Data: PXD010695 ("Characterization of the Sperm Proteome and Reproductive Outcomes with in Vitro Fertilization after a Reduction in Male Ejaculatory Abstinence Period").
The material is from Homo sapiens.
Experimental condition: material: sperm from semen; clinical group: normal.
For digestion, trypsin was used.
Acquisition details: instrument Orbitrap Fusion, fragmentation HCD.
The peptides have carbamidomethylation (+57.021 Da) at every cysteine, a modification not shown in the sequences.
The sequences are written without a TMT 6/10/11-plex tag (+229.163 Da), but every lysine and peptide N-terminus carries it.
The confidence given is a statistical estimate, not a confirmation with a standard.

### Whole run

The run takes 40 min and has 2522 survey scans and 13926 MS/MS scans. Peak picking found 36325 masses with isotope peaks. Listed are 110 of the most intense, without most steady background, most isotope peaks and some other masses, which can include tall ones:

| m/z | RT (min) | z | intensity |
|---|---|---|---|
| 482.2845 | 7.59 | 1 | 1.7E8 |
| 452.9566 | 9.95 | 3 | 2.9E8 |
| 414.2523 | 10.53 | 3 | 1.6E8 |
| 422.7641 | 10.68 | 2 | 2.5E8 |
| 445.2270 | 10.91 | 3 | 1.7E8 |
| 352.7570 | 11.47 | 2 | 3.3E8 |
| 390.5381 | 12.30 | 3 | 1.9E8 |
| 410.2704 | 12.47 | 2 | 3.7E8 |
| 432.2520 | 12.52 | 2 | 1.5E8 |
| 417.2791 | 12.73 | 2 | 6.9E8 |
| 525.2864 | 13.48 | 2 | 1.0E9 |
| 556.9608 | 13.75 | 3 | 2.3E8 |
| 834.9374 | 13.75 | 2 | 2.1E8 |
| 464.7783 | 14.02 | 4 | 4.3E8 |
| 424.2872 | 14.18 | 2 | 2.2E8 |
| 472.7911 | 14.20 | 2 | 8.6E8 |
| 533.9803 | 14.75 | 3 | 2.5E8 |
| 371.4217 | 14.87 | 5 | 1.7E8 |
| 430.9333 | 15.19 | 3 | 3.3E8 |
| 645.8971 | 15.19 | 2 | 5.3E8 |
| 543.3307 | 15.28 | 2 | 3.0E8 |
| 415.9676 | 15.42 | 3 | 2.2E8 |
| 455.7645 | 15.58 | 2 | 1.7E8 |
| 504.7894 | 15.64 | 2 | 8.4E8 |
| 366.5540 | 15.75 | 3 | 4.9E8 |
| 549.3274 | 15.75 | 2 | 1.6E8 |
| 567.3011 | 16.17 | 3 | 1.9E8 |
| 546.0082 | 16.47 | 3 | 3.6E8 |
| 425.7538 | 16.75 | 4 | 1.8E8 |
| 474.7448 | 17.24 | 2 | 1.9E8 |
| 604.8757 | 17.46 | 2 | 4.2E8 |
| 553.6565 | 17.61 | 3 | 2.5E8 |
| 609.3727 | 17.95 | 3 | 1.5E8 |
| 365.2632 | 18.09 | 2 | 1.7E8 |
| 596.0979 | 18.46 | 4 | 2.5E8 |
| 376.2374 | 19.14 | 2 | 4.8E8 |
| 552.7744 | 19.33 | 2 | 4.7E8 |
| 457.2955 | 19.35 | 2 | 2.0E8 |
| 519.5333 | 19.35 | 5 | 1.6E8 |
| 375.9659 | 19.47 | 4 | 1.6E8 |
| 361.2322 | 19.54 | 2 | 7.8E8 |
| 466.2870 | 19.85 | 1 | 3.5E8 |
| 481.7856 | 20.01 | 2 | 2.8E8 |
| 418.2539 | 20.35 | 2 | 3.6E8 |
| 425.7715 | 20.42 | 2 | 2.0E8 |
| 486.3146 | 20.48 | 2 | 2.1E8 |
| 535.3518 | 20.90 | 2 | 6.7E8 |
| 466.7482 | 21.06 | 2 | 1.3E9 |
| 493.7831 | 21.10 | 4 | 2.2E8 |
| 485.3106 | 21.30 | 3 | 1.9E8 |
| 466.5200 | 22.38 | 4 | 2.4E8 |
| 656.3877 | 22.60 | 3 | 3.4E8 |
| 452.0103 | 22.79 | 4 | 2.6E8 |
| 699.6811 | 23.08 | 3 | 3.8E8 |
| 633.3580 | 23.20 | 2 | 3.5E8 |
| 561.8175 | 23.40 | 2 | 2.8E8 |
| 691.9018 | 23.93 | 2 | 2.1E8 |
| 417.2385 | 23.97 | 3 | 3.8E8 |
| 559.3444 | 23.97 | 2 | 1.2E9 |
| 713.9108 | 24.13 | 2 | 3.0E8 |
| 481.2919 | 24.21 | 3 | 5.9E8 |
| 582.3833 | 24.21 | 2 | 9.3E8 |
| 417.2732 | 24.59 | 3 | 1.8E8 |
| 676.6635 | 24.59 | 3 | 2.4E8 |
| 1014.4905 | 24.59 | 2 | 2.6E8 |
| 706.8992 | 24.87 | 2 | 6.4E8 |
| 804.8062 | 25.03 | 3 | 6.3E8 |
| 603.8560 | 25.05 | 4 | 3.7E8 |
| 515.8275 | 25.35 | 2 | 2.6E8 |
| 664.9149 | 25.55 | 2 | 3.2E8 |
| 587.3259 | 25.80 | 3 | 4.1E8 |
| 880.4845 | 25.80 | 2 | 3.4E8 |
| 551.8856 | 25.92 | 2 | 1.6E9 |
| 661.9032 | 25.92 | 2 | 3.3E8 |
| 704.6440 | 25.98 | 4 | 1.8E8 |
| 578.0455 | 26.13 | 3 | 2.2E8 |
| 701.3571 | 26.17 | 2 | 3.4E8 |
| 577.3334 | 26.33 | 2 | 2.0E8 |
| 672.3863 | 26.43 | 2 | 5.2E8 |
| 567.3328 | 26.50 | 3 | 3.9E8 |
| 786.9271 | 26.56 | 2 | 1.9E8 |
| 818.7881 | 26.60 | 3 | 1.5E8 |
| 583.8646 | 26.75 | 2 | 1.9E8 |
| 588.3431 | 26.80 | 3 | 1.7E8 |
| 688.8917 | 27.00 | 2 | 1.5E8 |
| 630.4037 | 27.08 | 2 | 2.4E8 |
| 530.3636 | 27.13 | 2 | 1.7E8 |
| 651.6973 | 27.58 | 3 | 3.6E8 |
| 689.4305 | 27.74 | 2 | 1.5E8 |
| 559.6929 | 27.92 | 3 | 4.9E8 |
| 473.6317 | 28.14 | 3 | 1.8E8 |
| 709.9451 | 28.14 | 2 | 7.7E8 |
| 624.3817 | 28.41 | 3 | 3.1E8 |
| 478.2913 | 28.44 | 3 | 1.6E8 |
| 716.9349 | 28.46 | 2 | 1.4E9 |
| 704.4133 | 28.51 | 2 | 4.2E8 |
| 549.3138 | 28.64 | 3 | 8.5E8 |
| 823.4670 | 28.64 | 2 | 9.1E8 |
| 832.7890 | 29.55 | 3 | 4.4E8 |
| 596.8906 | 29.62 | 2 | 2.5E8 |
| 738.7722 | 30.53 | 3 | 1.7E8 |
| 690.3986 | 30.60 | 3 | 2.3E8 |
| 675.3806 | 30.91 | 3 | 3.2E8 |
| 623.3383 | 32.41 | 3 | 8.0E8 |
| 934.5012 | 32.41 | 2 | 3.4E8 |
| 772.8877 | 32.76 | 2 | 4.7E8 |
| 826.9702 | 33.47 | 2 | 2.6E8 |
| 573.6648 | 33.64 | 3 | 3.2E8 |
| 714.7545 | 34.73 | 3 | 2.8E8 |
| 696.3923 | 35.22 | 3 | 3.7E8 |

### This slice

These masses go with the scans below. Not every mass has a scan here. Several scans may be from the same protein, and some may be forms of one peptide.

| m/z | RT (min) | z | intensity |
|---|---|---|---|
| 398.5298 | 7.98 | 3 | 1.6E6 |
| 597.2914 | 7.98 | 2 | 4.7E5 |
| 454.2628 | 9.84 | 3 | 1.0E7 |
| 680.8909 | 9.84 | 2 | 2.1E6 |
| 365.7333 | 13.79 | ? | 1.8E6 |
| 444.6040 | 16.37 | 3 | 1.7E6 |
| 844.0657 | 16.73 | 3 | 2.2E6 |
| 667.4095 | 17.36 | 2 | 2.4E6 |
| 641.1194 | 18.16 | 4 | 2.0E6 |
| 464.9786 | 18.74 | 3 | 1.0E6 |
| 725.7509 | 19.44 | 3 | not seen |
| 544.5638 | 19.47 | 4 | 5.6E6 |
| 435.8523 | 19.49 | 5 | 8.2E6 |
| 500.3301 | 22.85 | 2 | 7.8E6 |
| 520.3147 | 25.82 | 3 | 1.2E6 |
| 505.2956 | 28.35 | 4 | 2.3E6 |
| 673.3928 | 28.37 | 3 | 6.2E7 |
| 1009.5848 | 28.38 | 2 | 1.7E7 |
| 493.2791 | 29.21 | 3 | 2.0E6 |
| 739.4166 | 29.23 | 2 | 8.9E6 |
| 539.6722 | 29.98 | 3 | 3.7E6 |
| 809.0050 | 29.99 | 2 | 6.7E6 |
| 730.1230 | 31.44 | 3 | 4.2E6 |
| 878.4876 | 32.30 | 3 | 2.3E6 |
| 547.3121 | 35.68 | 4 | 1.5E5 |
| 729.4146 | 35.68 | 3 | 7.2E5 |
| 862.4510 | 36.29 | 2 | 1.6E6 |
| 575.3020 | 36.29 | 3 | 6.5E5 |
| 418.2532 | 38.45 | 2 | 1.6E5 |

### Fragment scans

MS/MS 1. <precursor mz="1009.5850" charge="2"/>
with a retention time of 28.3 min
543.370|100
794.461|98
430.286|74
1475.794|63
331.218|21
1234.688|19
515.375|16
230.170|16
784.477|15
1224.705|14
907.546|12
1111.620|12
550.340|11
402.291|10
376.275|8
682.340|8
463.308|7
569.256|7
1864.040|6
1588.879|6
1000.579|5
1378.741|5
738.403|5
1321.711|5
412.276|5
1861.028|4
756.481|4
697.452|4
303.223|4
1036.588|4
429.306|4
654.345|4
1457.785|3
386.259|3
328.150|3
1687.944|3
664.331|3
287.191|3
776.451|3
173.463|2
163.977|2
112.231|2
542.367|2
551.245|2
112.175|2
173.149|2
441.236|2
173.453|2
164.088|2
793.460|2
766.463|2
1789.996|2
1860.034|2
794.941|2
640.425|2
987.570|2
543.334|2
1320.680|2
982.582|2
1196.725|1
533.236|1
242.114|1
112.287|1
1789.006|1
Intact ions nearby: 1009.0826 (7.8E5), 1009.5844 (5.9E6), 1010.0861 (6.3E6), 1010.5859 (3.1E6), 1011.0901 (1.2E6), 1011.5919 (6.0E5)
Interpreted peaks: y1 376.275, y2 463.308, y3 550.340, y5 794.461, y6 907.546, y7 1036.588, y9 1234.688, y10 1321.711, y11 1378.741, y12 1475.794, y12(2+) 738.403, y13 1588.879, y13(2+) 794.941, y14 1687.944, b1 331.218, b2 430.286, b3 543.370, b4 640.425, b6 784.477, b8 982.582, b9 1111.620, b10 1224.705, y5-H2O 776.451, y12-H2O 1457.785, b2-H2O 412.276, b6-H2O 766.463, a1 303.223, a2 402.291, a3 515.375, a6 756.481, parent-H2O(2+) 1000.579, int. PGS 242.114, int. PTE 328.150, int. PTEI 441.236, int. PGSPTE 569.256, tag ion 230.170
Candidate: TVIPGSPTEIPFSSK
Estimated confidence: 99%
From: Sperm acrosome-associated protein 7 (SPACA7, Q96KW9)

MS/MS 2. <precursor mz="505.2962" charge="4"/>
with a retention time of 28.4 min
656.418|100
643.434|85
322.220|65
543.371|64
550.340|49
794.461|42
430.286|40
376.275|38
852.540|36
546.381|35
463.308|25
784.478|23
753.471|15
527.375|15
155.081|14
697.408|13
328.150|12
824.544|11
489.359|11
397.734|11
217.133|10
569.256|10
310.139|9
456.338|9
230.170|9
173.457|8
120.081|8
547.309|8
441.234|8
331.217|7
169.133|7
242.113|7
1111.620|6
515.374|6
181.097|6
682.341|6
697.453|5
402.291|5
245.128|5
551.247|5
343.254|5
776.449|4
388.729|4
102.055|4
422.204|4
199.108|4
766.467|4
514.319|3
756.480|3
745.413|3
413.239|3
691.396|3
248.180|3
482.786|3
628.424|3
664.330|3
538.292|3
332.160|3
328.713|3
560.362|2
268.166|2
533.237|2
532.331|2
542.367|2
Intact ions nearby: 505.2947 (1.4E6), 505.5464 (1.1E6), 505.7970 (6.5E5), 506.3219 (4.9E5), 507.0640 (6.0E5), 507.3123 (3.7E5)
Same neutral mass as scan 1, in a different charge state and at about the same time. Recurring here: that scan's b2, b3, b6, b9, y1, y2, y3 and y5.
Interpreted peaks: y1 376.275, y2 463.308, y3 550.340, y4 697.408, y5 794.461, y5(2+) 397.734, b1 331.217, b2 430.286, b3 543.371, b6 784.478, b9 1111.620, y3-H2O 532.331, y5-H2O 776.449, y5-H2O(2+) 388.729, b6-H2O 766.467, a2 402.291, a3 515.374, a6 756.480, int. PGS 242.113, int. IPG 268.166, int. PTE-H2O 310.139, int. PTE 328.150, int. PFS 332.160, int. PTEI 441.234, int. PGSPTE 569.256, imm. E 102.055, imm. F 120.081, tag ion 230.170
Candidate: TVIPGSPTEIPFSSK
Estimated confidence: 99%
From: Sperm acrosome-associated protein 7 (SPACA7, Q96KW9)

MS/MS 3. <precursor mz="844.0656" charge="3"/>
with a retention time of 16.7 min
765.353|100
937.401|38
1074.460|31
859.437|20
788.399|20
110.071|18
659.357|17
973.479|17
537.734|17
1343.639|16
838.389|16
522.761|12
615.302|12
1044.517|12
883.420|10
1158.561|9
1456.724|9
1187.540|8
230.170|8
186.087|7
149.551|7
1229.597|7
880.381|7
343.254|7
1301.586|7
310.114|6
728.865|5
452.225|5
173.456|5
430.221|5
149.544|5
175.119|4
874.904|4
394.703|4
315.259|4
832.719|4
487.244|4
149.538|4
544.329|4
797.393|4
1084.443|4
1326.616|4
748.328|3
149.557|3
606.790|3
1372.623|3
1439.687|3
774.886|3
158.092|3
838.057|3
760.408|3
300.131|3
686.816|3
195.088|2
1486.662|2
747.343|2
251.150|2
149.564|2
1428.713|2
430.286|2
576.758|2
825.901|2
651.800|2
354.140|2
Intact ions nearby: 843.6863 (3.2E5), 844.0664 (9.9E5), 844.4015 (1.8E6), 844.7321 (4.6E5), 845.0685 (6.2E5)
Interpreted peaks: y1 175.119, y3 452.225, y6 765.353, y7 880.381, y8 937.401, y9 1074.460, y9(2+) 537.734, y10 1187.540, y11 1301.586, y12 1372.623, y12(2+) 686.816, y13 1486.662, b1 343.254, b2 430.286, b3 544.329, b4 659.357, b5 788.399, b6 859.437, b7 973.479, b8 1044.517, b9 1158.561, b10 1229.597, b11 1343.639, b12 1456.724, b13(2+) 797.393, b14(2+) 825.901, b15(2+) 883.420, y1-NH3 158.092, y6-H2O 747.343, y6-NH3 748.328, b11-NH3 1326.616, b12-NH3 1439.687, b15-NH3(2+) 874.904, a1 315.259, a5 760.408, parent-H2O(3+) 838.057, parent-NH3(3+) 838.389, int. AN 186.087, int. HG 195.088, int. LH 251.150, int. NAN 300.131, int. HGD 310.114, imm. H 110.071, tag ion 230.170
Candidate: ISNDEANANANLHGDPSENYR
Estimated confidence: 99%
From: Sperm acrosome-associated protein 7 (SPACA7, Q96KW9)

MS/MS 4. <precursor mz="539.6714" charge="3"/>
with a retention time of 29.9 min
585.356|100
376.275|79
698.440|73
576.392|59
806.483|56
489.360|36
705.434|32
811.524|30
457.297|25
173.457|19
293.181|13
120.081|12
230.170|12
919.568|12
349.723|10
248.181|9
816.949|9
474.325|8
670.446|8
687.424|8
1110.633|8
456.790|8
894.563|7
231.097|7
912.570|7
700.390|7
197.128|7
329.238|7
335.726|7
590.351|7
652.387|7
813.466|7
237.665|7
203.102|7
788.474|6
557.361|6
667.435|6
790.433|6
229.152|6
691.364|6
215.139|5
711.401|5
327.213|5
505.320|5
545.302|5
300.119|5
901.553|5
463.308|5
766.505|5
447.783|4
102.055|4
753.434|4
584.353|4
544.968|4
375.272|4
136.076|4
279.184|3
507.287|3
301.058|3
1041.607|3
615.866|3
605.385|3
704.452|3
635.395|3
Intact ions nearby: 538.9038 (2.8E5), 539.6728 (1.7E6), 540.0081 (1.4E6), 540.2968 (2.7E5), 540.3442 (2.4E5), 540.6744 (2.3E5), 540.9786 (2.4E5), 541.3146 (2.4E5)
Interpreted peaks: y1 376.275, y2 489.360, y3 576.392, y4 705.434, y5 806.483, y6 919.568, b1 329.238, b2 457.297, b3 585.356, b4 698.440, b5 811.524, b6 912.570, b7 1041.607, y4-H2O 687.424, y5-H2O 788.474, y6-H2O 901.553, b6-H2O 894.563, b8-H2O 1110.633, a3 557.361, a4 670.446, int. LT-H2O 197.128, int. TE-CO 203.102, int. LT 215.139, int. TE 231.097, imm. E 102.055, tag ion 230.170
Candidate: VQQILTESLK
Estimated confidence: 99%
From: Dynein light chain Tctex-type protein 2 (DYNLT2, Q8IZS6)

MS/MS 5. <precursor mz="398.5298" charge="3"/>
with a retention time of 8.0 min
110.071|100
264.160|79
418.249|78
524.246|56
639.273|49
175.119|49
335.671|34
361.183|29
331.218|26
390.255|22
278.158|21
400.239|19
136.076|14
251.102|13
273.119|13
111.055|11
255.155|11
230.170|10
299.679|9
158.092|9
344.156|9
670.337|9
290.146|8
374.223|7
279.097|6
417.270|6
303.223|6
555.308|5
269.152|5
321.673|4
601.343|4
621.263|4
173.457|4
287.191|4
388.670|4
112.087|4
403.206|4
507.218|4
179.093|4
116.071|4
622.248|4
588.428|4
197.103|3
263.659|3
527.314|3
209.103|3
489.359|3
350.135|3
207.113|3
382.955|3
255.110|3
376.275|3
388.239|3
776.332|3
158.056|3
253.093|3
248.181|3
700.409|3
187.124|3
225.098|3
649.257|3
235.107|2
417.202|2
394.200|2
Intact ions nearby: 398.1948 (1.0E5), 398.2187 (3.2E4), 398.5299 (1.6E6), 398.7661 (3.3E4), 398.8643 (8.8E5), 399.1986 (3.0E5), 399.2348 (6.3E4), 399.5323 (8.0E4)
Interpreted peaks: y1 175.119, y2 290.146, y3 361.183, y4 524.246, y5 639.273, y6 776.332, y6(2+) 388.670, b1 331.218, b2 418.249, b3 555.308, b3(2+) 278.158, b4 670.337, b4(2+) 335.671, b5(2+) 417.202, y1-NH3 158.092, y2-NH3 273.119, y3-NH3 344.156, y4-NH3 507.218, y5-H2O 621.263, y5-NH3 622.248, b2-H2O 400.239, b3-H2O(2+) 269.152, a1 303.223, a2 390.255, a3 527.314, int. SH-CO 197.103, int. YA-CO 207.113, int. SH 225.098, int. YA 235.107, int. DY-CO 251.102, int. HD 253.093, int. DY 279.097, int. DYA 350.135, imm. H 110.071, imm. R-NH3 112.087, imm. Y 136.076, tag ion 230.170
Candidate: TSHDYADR
Estimated confidence: 99%
From: Sperm-associated antigen 4 protein (SPAG4, Q9NPE6)

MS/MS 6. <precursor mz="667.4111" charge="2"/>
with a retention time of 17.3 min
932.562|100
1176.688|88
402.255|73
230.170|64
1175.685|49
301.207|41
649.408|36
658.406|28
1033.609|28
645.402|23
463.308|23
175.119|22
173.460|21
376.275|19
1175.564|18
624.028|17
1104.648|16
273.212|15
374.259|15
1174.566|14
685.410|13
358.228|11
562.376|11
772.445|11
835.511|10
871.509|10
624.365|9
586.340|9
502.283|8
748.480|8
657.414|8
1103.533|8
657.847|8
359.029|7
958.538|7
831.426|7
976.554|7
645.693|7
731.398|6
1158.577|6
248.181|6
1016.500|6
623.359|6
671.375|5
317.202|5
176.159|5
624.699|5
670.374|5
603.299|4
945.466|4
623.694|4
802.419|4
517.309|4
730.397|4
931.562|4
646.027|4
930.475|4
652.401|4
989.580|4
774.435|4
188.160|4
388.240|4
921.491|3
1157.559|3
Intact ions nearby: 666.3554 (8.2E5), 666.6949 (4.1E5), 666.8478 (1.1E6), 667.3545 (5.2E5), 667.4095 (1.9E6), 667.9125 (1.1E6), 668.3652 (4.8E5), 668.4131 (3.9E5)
Interpreted peaks: y1 376.275, y2 463.308, y3 562.376, y4 649.408, y5 748.480, y6 835.511, y7 932.562, y8 1033.609, y8(2+) 517.309, b1 301.207, b2 402.255, b4 586.340, b5 685.410, b6 772.445, b7 871.509, b8 958.538, a1 273.212, a2 374.259, a5 657.414, parent-H2O(2+) 658.406, tag ion 230.170
Candidate: ATPSVSVSK
Estimated confidence: 99%
From: Lipopolysaccharide-responsive and beige-like anchor protein (LRBA, P50851)

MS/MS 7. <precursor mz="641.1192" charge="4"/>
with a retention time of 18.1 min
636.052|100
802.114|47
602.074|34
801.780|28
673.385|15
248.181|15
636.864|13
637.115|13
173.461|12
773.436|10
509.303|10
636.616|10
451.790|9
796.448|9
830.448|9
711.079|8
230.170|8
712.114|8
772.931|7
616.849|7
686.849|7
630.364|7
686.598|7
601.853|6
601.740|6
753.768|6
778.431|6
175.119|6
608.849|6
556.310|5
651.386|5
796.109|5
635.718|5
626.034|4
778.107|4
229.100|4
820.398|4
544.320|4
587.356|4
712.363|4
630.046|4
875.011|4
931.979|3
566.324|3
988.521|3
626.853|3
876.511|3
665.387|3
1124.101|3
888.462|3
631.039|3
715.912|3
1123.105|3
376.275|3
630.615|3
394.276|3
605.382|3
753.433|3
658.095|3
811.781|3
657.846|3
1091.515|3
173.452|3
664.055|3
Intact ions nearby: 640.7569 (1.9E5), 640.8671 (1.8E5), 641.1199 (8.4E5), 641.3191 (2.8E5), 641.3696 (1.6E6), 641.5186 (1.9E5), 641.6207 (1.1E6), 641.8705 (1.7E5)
Interpreted peaks: y1 175.119, y4 544.320, y8(2+) 608.849, y9(2+) 665.387, y10(2+) 715.912, y11(2+) 772.931, y12(2+) 830.448, b3(2+) 394.276, b4(2+) 451.790, b5(2+) 509.303, b6(2+) 566.324, b7(2+) 616.849, b8(2+) 673.385, b10(3+) 587.356, b11(3+) 630.364, b13(3+) 711.079, b14(3+) 753.768, b15(3+) 796.448, parent-H2O(4+) 636.616, parent-NH3(4+) 636.864, tag ion 230.170, parent-NH3(4+) 13C 637.115, y11(2+) 13C 773.436
Candidate: KLSDDNTIGKEEIQQR
Estimated confidence: 99%
From: Spectrin alpha chain, non-erythrocytic 1 (SPTAN1, Q13813)

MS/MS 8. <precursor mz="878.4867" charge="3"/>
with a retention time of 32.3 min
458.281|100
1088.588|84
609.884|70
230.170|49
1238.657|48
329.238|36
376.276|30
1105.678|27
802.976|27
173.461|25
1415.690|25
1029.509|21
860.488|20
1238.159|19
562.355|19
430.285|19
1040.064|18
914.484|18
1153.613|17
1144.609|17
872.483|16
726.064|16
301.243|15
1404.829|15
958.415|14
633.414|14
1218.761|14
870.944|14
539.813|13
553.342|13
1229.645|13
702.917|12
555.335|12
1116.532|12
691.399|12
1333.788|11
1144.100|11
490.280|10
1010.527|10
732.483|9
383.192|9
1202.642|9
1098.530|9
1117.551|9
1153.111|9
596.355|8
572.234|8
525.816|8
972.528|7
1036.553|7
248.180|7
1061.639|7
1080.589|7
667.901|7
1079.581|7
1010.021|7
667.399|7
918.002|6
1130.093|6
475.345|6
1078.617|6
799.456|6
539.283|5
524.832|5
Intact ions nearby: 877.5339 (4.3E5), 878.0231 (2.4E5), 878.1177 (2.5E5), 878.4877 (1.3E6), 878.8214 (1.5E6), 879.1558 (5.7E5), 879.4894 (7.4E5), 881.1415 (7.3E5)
Interpreted peaks: y1 376.276, y2 562.355, y3 691.399, y4(2+) 524.832, y5 1105.678, y5(2+) 553.342, y6 1218.761, y6(2+) 609.884, y7 1333.788, y7(2+) 667.399, y8 1404.829, y8(2+) 702.917, y10(2+) 802.976, y11(2+) 860.488, y12(2+) 918.002, y14(2+) 1040.064, y15(2+) 1088.588, y15(3+) 726.064, y16(2+) 1153.111, b1 329.238, b2 458.281, b3 555.335, b5 799.456, b6 914.484, b7 1029.509, b8 1116.532, b11 1415.690, b15(2+) 1036.553, y15-H2O(2+) 1079.581, y16-H2O(2+) 1144.100, b8-H2O 1098.530, a1 301.243, a2 430.285, parent-H2O(3+) 872.483, int. PPFDD 572.234, tag ion 230.170, y7(2+) 13C 667.901, y16-H2O(2+) 13C 1144.609, y16(2+) 13C 1153.613
Candidate: VEPPFDDSIADIGKEWK
Estimated confidence: 99%
From: Dynein light chain Tctex-type protein 2 (DYNLT2, Q8IZS6)

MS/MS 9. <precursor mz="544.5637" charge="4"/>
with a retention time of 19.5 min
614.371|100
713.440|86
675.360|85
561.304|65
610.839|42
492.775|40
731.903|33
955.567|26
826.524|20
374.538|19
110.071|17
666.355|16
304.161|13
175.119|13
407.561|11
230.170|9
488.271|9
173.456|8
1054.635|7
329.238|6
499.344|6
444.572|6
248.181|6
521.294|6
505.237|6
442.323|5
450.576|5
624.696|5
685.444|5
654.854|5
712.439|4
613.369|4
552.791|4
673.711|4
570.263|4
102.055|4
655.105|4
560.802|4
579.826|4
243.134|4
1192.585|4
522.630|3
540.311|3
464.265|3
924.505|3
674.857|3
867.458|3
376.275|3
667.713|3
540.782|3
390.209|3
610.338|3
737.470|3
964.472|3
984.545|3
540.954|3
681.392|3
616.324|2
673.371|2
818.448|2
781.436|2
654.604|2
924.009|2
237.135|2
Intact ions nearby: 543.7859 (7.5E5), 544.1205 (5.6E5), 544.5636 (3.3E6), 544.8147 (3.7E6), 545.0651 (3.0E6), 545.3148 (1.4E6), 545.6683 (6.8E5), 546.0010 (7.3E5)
Interpreted peaks: y1 175.119, y2 304.161, y4 570.263, y5(2+) 464.265, y6 984.545, y6(2+) 492.775, y7(2+) 561.304, y7(3+) 374.538, y8(2+) 610.839, y8(3+) 407.561, y9(2+) 675.360, y9(3+) 450.576, y10(2+) 731.903, y10(3+) 488.271, y11(2+) 781.436, y11(3+) 521.294, y13(2+) 867.458, y14(2+) 924.009, b1 329.238, b2 442.323, b3 499.344, b4 614.371, b5 713.440, b6 826.524, b7 955.567, b8 1054.635, b13(3+) 624.696, b14(3+) 667.713, y7-NH3(2+) 552.791, y9-H2O(2+) 666.355, a5 685.444, parent-NH3(4+) 540.311, int. VH 237.135, int. IE 243.134, int. GKHE 681.392, imm. E 102.055, imm. H 110.071, tag ion 230.170, y14(2+) 13C 924.505
Candidate: VLGDVIEVHGKHEER
Estimated confidence: 99%
From: Alpha-crystallin B chain (CRYAB, P02511)

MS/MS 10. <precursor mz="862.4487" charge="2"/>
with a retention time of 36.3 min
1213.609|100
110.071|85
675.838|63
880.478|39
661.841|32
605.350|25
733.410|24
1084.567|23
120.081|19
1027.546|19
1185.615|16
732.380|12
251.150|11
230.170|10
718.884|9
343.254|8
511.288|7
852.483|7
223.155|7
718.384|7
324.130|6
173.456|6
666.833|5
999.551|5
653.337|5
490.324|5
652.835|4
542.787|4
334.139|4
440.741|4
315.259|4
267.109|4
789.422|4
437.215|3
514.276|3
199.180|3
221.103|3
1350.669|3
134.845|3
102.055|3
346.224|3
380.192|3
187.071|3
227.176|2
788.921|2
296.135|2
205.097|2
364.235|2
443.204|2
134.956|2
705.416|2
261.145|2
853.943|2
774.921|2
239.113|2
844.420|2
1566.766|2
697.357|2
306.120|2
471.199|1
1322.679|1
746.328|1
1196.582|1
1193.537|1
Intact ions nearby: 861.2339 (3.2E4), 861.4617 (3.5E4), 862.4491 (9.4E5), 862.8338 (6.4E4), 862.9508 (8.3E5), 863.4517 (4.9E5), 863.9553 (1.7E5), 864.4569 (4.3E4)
Interpreted peaks: y2 261.145, y4 511.288, y6 697.357, y7 844.420, b1 343.254, b2 490.324, b3 605.350, b4 733.410, b5 880.478, b6 1027.546, b7 1084.567, b8 1213.609, b9 1350.669, b9(2+) 675.838, b10(2+) 732.380, b11(2+) 788.921, b8-NH3 1196.582, b9-H2O(2+) 666.833, a1 315.259, a4 705.416, a5 852.483, a6 999.551, a8 1185.615, a9 1322.679, parent-NH3(2+) 853.943, int. GE 187.071, int. LL-CO 199.180, int. FG 205.097, int. HL-CO 223.155, int. LL 227.176, int. EH-CO 239.113, int. HL 251.150, int. EH 267.109, int. GEH-H2O 306.120, int. GEH 324.130, int. FGE 334.139, int. HLL 364.235, int. EHL 380.192, int. GEHL 437.215, int. FGEH 471.199, imm. E 102.055, imm. H 110.071, imm. F 120.081, tag ion 230.170, b11(2+) 13C 789.422
Candidate: LFDQFFGEHLLE
Estimated confidence: 99%
From: Alpha-crystallin B chain (CRYAB, P02511)

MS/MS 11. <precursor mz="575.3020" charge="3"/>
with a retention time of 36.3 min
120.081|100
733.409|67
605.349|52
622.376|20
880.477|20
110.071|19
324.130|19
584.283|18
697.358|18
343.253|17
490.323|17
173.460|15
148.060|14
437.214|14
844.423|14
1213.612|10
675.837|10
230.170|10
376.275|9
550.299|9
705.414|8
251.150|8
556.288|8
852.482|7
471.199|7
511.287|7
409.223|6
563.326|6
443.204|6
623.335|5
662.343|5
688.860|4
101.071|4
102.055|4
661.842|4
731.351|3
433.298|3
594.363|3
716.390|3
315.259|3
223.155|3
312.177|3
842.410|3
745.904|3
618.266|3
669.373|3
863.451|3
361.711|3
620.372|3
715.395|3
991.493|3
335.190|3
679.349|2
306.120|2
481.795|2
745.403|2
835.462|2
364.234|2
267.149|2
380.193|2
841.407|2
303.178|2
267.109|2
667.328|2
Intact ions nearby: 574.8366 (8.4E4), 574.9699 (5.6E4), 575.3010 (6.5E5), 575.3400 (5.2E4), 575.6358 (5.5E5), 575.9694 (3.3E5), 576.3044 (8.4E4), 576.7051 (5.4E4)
Same neutral mass as scan 10, at another charge and at about the same time. The peaks in common include that scan's b3, b4, b5, b8, b9(2+), y4, y6 and y7.
Interpreted peaks: y1 148.060, y4 511.287, y6 697.358, y7 844.423, y8 991.493, b1 343.253, b2 490.323, b3 605.349, b4 733.409, b5 880.477, b8 1213.612, b9(2+) 675.837, b4-H2O 715.395, b5-NH3 863.451, b9-NH3(2+) 667.328, a1 315.259, a4 705.414, a5 852.482, int. HL-CO 223.155, int. HL 251.150, int. EH 267.109, int. GEH-H2O 306.120, int. GEH 324.130, int. HLL 364.234, int. EHL 380.193, int. GEHL 437.214, int. FGEH 471.199, imm. Q 101.071, imm. E 102.055, imm. H 110.071, imm. F 120.081, tag ion 230.170
Candidate: LFDQFFGEHLLE
Estimated confidence: 99%
From: Alpha-crystallin B chain (CRYAB, P02511)

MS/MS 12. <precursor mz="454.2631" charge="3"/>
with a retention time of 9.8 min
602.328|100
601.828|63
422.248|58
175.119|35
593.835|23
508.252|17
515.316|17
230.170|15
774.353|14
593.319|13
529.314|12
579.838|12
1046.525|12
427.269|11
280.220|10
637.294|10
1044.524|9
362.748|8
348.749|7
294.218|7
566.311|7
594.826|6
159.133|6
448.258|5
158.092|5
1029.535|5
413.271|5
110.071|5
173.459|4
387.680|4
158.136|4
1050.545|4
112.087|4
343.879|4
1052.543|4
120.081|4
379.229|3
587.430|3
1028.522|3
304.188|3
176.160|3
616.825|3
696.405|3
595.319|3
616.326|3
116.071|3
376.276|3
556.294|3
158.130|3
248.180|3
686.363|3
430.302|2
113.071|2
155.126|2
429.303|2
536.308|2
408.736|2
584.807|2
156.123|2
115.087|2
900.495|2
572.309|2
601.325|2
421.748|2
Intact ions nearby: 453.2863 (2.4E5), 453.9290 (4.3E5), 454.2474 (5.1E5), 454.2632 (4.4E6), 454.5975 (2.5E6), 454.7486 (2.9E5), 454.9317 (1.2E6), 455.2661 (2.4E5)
Interpreted peaks: y1 175.119, y4 508.252, y5 637.294, y6 774.353, y6(2+) 387.680, b1 587.430, b1(2+) 294.218, b2(2+) 362.748, b3(2+) 427.269, b5(2+) 529.314, b6(2+) 593.835, y1-NH3 158.092, parent-H2O(3+) 448.258, imm. H 110.071, imm. R-NH3 112.087, imm. F 120.081, tag ion 230.170
Candidate: KHEGFER
Estimated confidence: 99%
From: Spectrin alpha chain, non-erythrocytic 1 (SPTAN1, Q13813)

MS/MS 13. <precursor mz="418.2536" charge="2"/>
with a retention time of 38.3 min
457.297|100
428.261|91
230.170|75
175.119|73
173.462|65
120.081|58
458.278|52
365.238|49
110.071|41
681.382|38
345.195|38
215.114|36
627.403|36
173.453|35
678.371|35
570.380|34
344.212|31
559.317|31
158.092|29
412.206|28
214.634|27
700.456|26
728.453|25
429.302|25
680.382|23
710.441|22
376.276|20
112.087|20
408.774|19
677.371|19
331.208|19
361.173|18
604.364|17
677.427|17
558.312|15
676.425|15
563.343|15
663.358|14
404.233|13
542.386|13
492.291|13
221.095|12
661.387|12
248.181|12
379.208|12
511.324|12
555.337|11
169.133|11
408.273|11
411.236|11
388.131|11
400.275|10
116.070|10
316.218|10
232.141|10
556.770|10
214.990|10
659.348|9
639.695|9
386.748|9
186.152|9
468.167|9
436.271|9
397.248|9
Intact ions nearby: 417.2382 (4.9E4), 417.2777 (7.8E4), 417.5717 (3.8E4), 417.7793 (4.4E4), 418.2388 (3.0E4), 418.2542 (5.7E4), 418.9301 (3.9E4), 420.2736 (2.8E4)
Interpreted peaks: -
Candidate: no peptide assigned

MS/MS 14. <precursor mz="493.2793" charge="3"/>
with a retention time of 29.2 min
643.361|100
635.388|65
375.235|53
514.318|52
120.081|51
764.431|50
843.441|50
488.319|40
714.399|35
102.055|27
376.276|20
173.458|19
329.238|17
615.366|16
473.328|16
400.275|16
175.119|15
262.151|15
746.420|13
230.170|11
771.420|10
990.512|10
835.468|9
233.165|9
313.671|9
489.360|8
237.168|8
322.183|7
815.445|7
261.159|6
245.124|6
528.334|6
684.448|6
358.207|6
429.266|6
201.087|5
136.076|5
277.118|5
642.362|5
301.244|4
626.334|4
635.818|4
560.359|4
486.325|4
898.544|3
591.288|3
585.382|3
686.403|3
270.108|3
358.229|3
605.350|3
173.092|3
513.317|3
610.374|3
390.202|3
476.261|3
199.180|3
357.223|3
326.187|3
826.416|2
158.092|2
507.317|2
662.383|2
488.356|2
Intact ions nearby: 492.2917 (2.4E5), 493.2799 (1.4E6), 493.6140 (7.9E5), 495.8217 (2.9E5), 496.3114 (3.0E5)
Interpreted peaks: y1 175.119, y2 262.151, y3 375.235, y4 488.319, y5 635.388, y6 764.431, y7 835.468, b1 329.238, b2 400.275, b3 514.318, b4 643.361, b5 714.399, b6 843.441, b7 990.512, y1-NH3 158.092, y2-NH3 245.124, y3-H2O 357.223, y3-NH3 358.207, y6-H2O 746.420, b4-NH3 626.334, b6-NH3 826.416, a1 301.244, a3 486.325, a4 615.366, a5 686.403, a6 815.445, int. EA-CO 173.092, int. EA 201.087, int. FI-CO 233.165, int. FI 261.159, int. EF 277.118, int. EFI 390.202, imm. E 102.055, imm. F 120.081, tag ion 230.170
Candidate: VANEAEFILSR
Estimated confidence: 99%
From: Lipopolysaccharide-responsive and beige-like anchor protein (LRBA, P50851)

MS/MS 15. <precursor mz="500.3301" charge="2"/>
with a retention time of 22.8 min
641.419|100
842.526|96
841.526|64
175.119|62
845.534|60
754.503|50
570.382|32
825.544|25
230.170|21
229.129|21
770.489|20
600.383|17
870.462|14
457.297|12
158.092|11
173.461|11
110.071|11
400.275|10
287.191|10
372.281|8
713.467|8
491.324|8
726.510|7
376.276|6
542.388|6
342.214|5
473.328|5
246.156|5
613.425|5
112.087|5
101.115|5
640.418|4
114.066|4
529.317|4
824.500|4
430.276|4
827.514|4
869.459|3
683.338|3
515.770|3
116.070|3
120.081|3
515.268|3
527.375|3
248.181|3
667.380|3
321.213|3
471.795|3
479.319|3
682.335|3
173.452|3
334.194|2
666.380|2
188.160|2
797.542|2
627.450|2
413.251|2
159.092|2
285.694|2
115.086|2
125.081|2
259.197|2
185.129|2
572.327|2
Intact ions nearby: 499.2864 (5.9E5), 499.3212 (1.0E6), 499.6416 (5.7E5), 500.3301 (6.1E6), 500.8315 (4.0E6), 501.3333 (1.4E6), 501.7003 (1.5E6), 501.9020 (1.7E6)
Interpreted peaks: y1 175.119, y2 246.156, y4 430.276, y6 600.383, y7 713.467, b1 287.191, b2 400.275, b3 457.297, b4 570.382, b5 641.419, b6 754.503, b7 825.544, y1-NH3 158.092, y2-NH3 229.129, y3-NH3 342.214, y4-NH3 413.251, a1 259.197, a2 372.281, a4 542.388, a5 613.425, a6 726.510, a7 797.542, parent-H2O(2+) 491.324, int. LA 185.129, imm. R-NH3 112.087, tag ion 230.170
Candidate: GIGLAIAR
Estimated confidence: 99%
From: Carbonyl reductase [NADPH] 3 (CBR3, O75828)

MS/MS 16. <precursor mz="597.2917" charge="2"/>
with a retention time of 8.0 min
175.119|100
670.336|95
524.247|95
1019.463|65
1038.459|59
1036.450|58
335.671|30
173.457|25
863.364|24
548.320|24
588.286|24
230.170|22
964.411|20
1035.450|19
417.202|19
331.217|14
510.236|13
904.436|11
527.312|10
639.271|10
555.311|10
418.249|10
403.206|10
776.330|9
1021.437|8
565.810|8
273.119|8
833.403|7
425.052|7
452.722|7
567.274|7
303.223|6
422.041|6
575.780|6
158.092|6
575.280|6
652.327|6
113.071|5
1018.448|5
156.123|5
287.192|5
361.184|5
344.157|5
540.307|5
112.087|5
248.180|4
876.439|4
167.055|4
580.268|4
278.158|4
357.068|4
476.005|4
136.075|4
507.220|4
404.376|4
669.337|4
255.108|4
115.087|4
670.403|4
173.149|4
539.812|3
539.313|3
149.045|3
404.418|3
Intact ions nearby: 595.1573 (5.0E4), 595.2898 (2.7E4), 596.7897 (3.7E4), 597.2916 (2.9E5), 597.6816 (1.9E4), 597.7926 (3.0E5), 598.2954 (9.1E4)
Same neutral mass as scan 5, in a different charge state and at about the same time. Recurring here: that scan's b4, b4(2+), b5(2+), y1, y3, y4, y5 and y6.
Interpreted peaks: y1 175.119, y3 361.184, y4 524.247, y5 639.271, y6 776.330, y7 863.364, b1 331.217, b2 418.249, b3 555.311, b4 670.336, b4(2+) 335.671, b5 833.403, b5(2+) 417.202, b6 904.436, b6(2+) 452.722, b7 1019.463, b7(2+) 510.236, y1-NH3 158.092, y2-NH3 273.119, y3-NH3 344.157, y4-NH3 507.220, b4-H2O 652.327, a1 303.223, a3 527.312, a6 876.439, parent-H2O(2+) 588.286, imm. R-NH3 112.087, imm. Y 136.075, tag ion 230.170
Candidate: TSHDYADR
Estimated confidence: 99%
From: Sperm-associated antigen 4 protein (SPAG4, Q9NPE6)

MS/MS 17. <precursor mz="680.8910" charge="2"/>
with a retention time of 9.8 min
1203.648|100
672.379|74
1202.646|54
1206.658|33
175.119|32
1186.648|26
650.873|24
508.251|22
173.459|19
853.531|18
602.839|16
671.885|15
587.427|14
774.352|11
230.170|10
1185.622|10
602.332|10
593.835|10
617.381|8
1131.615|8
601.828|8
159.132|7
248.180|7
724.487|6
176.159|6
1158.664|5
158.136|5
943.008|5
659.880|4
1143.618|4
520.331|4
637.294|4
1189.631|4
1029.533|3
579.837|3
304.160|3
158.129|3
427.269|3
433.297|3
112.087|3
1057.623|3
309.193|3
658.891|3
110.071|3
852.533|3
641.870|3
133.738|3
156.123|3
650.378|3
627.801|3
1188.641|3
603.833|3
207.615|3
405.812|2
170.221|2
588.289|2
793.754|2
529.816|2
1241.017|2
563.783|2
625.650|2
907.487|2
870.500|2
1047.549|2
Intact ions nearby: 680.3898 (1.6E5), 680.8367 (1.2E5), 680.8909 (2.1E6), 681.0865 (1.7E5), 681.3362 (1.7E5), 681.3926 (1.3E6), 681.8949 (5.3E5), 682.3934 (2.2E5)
The same neutral mass as scan 12, in a different charge state and at about the same time. The peaks in common include that scan's b1, b6(2+), y1, y4, y5 and y6.
Interpreted peaks: y1 175.119, y2 304.160, y4 508.251, y5 637.294, y6 774.352, b1 587.427, b2 724.487, b3 853.531, b5 1057.623, b6(2+) 593.835, parent-H2O(2+) 671.885, parent-NH3(2+) 672.379, imm. H 110.071, imm. R-NH3 112.087, tag ion 230.170
Candidate: KHEGFER
Estimated confidence: 98%
From: Spectrin alpha chain, non-erythrocytic 1 (SPTAN1, Q13813)

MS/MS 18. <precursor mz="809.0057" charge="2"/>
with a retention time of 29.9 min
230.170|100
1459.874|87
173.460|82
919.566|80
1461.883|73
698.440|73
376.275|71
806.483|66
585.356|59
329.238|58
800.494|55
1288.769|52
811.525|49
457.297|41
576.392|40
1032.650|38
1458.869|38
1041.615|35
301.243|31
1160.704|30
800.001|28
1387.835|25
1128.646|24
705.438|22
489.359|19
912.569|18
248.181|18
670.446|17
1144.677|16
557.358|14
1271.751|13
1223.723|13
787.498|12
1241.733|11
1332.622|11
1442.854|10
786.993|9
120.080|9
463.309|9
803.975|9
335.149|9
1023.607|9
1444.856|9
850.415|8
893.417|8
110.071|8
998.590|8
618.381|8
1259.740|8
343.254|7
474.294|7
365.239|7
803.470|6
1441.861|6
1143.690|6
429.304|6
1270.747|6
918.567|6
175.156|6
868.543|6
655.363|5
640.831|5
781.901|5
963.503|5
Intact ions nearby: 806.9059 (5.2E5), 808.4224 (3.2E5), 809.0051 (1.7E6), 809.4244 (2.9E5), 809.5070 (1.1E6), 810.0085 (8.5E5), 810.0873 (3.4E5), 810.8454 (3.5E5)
The same neutral mass as scan 4, at another charge and at about the same time. Recurring here: that scan's b6, b7, y1, y2, y3, y4, y5 and y6.
Interpreted peaks: y1 376.275, y2 489.359, y3 576.392, y4 705.438, y5 806.483, y6 919.566, y7 1032.650, y8 1160.704, y9 1288.769, b1 329.238, b2 457.297, b3 585.356, b4 698.440, b5 811.525, b6 912.569, b7 1041.615, b8 1128.646, b9 1241.733, y8-NH3 1143.690, y9-H2O 1270.747, y9-NH3 1271.751, b7-H2O 1023.607, b9-H2O 1223.723, a1 301.243, a2 429.304, a3 557.358, a4 670.446, parent-H2O(2+) 800.001, parent-NH3(2+) 800.494, tag ion 230.170
Candidate: VQQILTESLK
Estimated confidence: 99%
From: Dynein light chain Tctex-type protein 2 (DYNLT2, Q8IZS6)

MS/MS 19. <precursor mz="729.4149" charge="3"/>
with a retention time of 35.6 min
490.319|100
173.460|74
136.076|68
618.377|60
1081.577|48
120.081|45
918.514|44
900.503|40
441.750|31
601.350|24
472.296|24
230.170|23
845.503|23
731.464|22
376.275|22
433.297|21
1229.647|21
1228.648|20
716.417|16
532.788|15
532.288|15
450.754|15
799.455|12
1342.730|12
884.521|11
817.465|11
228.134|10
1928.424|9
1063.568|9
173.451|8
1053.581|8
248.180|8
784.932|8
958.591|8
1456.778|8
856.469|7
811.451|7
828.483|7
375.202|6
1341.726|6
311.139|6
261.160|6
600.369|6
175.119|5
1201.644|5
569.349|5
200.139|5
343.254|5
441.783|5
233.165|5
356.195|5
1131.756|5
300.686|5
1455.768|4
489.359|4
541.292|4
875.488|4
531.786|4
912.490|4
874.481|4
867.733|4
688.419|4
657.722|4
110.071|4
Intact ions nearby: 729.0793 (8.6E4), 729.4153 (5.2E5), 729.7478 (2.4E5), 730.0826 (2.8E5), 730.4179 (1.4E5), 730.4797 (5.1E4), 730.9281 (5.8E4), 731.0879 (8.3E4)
Interpreted peaks: y1 376.275, y2 433.297, y3 490.319, y4 618.377, y5 731.464, y6 845.503, y7 958.591, b1 343.254, b2 472.296, b3 569.349, b4 716.417, b5 817.465, b6 918.514, b7 1081.577, b8 1228.648, b9 1341.726, b10 1455.768, y4-H2O 600.369, y4-NH3 601.350, y6-NH3 828.483, b5-H2O 799.455, b6-H2O 900.503, b7-H2O 1063.568, a4 688.419, a7 1053.581, int. LN-CO 200.139, int. LN 228.134, int. FL-CO 233.165, int. FL 261.160, int. YF 311.139, int. NLQ 356.195, int. FLN 375.202, imm. F 120.081, imm. Y 136.076, tag ion 230.170, b8 13C 1229.647
Candidate: IEPFTTYFLNLQGGK
Estimated confidence: 99%
From: Lipopolysaccharide-responsive and beige-like anchor protein (LRBA, P50851)

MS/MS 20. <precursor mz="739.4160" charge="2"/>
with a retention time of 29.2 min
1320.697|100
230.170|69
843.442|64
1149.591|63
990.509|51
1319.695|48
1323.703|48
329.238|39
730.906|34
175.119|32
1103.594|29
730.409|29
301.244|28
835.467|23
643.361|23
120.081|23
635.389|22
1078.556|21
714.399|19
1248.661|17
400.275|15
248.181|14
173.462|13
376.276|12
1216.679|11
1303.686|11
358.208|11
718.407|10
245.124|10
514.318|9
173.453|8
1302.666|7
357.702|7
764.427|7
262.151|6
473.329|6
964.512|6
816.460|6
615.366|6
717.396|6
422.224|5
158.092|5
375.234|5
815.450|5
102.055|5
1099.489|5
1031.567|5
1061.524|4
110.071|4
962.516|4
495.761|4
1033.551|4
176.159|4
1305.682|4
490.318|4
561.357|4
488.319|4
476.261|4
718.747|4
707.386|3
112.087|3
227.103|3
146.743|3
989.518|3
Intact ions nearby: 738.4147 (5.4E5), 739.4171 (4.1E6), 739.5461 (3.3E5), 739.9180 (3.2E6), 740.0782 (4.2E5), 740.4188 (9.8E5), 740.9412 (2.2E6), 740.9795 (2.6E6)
The same neutral mass as scan 14, in a different charge state and at about the same time. The peaks in common include scan 14's b7, y1, y2, y3, y4, y5, y6 and y7.
Interpreted peaks: y1 175.119, y2 262.151, y3 375.234, y4 488.319, y5 635.389, y6 764.427, y7 835.467, y8 964.512, y9 1078.556, y10 1149.591, b1 329.238, b2 400.275, b3 514.318, b4 643.361, b5 714.399, b6 843.442, b7 990.509, b8 1103.594, b9 1216.679, y1-NH3 158.092, y2-NH3 245.124, y3-NH3 358.208, y9-NH3 1061.524, a1 301.244, a4 615.366, a6 815.450, a7 962.516, parent-H2O(2+) 730.409, parent-NH3(2+) 730.906, imm. E 102.055, imm. R-NH3 112.087, imm. F 120.081, tag ion 230.170
Candidate: VANEAEFILSR
Estimated confidence: 99%
From: Lipopolysaccharide-responsive and beige-like anchor protein (LRBA, P50851)

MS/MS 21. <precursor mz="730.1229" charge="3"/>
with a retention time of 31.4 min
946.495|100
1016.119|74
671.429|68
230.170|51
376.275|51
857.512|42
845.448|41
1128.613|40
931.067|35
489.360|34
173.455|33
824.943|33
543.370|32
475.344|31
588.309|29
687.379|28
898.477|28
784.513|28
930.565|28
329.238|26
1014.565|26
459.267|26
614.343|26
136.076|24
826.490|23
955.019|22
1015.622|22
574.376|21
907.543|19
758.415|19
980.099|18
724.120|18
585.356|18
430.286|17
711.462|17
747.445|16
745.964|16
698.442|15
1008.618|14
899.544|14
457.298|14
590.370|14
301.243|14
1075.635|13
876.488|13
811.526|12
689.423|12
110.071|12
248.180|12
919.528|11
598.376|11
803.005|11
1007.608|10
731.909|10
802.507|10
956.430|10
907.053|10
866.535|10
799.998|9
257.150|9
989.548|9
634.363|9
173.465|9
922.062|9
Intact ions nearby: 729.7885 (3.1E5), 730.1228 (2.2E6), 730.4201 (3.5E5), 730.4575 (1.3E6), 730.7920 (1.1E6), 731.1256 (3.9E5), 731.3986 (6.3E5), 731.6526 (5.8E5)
Relative to scan 18, the neutral mass is about 571.35 Da heavier. Shared peaks include that scan's b1, b2, b3, b4, b5 and y1.
Interpreted peaks: y1 376.275, y2 475.344, y3 590.370, y6(2+) 574.376, y8(2+) 689.423, y9(2+) 745.964, y10(2+) 802.507, y11(2+) 866.535, y12(2+) 930.565, b1 329.238, b2 457.298, b3 585.356, b4 698.442, b5 811.526, b10(2+) 799.998, b11(2+) 857.512, b12(2+) 907.053, a1 301.243, parent-H2O(3+) 724.120, tag ion 230.170, y10(2+) 13C 803.005, y12(2+) 13C 931.067
Candidate: VQQILTESLKDVK
Estimated confidence: 99%
From: Dynein light chain Tctex-type protein 2 (DYNLT2, Q8IZS6)

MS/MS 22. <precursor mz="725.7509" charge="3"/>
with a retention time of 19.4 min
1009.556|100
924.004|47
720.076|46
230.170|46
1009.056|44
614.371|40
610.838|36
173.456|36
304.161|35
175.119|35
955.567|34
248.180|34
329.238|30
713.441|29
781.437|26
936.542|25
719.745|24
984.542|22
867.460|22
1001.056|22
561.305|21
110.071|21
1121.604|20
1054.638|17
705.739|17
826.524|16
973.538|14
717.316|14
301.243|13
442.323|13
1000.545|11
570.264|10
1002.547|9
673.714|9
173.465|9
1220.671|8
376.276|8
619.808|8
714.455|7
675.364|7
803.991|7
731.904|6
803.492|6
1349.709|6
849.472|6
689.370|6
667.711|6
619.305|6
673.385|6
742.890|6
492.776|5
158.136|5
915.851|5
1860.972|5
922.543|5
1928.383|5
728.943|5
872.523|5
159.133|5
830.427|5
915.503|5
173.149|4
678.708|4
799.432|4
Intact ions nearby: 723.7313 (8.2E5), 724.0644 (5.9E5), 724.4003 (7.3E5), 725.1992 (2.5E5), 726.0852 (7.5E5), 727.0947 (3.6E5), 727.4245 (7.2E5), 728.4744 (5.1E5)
The same neutral mass as scan 9, at another charge and at about the same time. Recurring here: scan 9's y6(2+), y7(2+), y8(2+), y9(2+), y10(2+), y11(2+), y13(2+) and y14(2+).
Interpreted peaks: y1 175.119, y2 304.161, y4 570.264, y6 984.542, y6(2+) 492.776, y7 1121.604, y7(2+) 561.305, y8 1220.671, y8(2+) 610.838, y9 1349.709, y9(2+) 675.364, y10(2+) 731.904, y11(2+) 781.437, y13(2+) 867.460, y14(2+) 924.004, b1 329.238, b2 442.323, b4 614.371, b5 713.441, b6 826.524, b7 955.567, b8 1054.638, b11(2+) 803.492, b13(2+) 936.542, b14(2+) 1001.056, a1 301.243, parent-H2O(3+) 719.745, parent-NH3(3+) 720.076, imm. H 110.071, tag ion 230.170, b11(2+) 13C 803.991
Candidate: VLGDVIEVHGKHEER
Estimated confidence: 99%
From: Alpha-crystallin B chain (CRYAB, P02511)

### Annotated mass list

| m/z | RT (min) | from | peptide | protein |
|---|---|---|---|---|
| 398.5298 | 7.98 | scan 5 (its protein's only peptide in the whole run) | TSHDYADR | SPAG4 (rests on one peptide) |
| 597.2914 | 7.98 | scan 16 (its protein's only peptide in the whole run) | TSHDYADR | SPAG4 (rests on one peptide) |
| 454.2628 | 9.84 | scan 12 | KHEGFER | SPTAN1 |
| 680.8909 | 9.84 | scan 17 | KHEGFER | SPTAN1 |
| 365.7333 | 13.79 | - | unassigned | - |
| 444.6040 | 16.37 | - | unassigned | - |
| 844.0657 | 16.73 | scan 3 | ISNDEANANANLHGDPSENYR | SPACA7 |
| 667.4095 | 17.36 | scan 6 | ATPSVSVSK | LRBA |
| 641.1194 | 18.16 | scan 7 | KLSDDNTIGKEEIQQR | SPTAN1 |
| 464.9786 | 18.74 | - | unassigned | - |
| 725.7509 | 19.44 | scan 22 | VLGDVIEVHGKHEER | CRYAB |
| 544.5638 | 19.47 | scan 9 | VLGDVIEVHGKHEER | CRYAB |
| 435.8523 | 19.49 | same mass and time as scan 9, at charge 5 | VLGDVIEVHGKHEER | CRYAB |
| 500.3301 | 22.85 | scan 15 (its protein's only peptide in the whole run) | GIGLAIAR | CBR3 (rests on one peptide) |
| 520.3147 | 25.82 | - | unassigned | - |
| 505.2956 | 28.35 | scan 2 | TVIPGSPTEIPFSSK | SPACA7 |
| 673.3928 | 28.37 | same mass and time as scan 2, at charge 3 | TVIPGSPTEIPFSSK | SPACA7 |
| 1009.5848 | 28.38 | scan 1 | TVIPGSPTEIPFSSK | SPACA7 |
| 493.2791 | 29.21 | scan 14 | VANEAEFILSR | LRBA |
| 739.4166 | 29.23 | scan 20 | VANEAEFILSR | LRBA |
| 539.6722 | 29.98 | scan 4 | VQQILTESLK | DYNLT2 |
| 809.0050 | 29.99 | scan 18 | VQQILTESLK | DYNLT2 |
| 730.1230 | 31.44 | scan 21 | VQQILTESLKDVK | DYNLT2 |
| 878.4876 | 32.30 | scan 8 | VEPPFDDSIADIGKEWK | DYNLT2 |
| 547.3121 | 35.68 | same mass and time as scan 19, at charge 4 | IEPFTTYFLNLQGGK | LRBA |
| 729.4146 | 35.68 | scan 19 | IEPFTTYFLNLQGGK | LRBA |
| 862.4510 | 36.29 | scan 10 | LFDQFFGEHLLE | CRYAB |
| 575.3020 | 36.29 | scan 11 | LFDQFFGEHLLE | CRYAB |
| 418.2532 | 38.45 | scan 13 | unassigned | - |

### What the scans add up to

- Scans 1, 2 and 3: 2 peptides of Sperm acrosome-associated protein 7 (SPACA7, Q96KW9). These scans cover residues 28-42 and 113-133 of its 195 residues.
- Scans 4, 8, 18 and 21: 3 peptides of Dynein light chain Tctex-type protein 2 (DYNLT2, Q8IZS6). These scans cover residues 59-75 and 104-116 of its 198 residues.
- Scans 6, 14, 19 and 20: 3 peptides of Lipopolysaccharide-responsive and beige-like anchor protein (LRBA, P50851). These scans cover residues 1666-1674, 1895-1905 and 2318-2332 of its 2863 residues.
- Scans 7, 12 and 17: 2 peptides of Spectrin alpha chain, non-erythrocytic 1 (SPTAN1, Q13813). These scans cover residues 1274-1280 and 1829-1844 of its 2472 residues.
- Scans 9, 10, 11 and 22: 2 peptides of Alpha-crystallin B chain (CRYAB, P02511). These scans cover residues 23-34 and 93-107 of its 175 residues.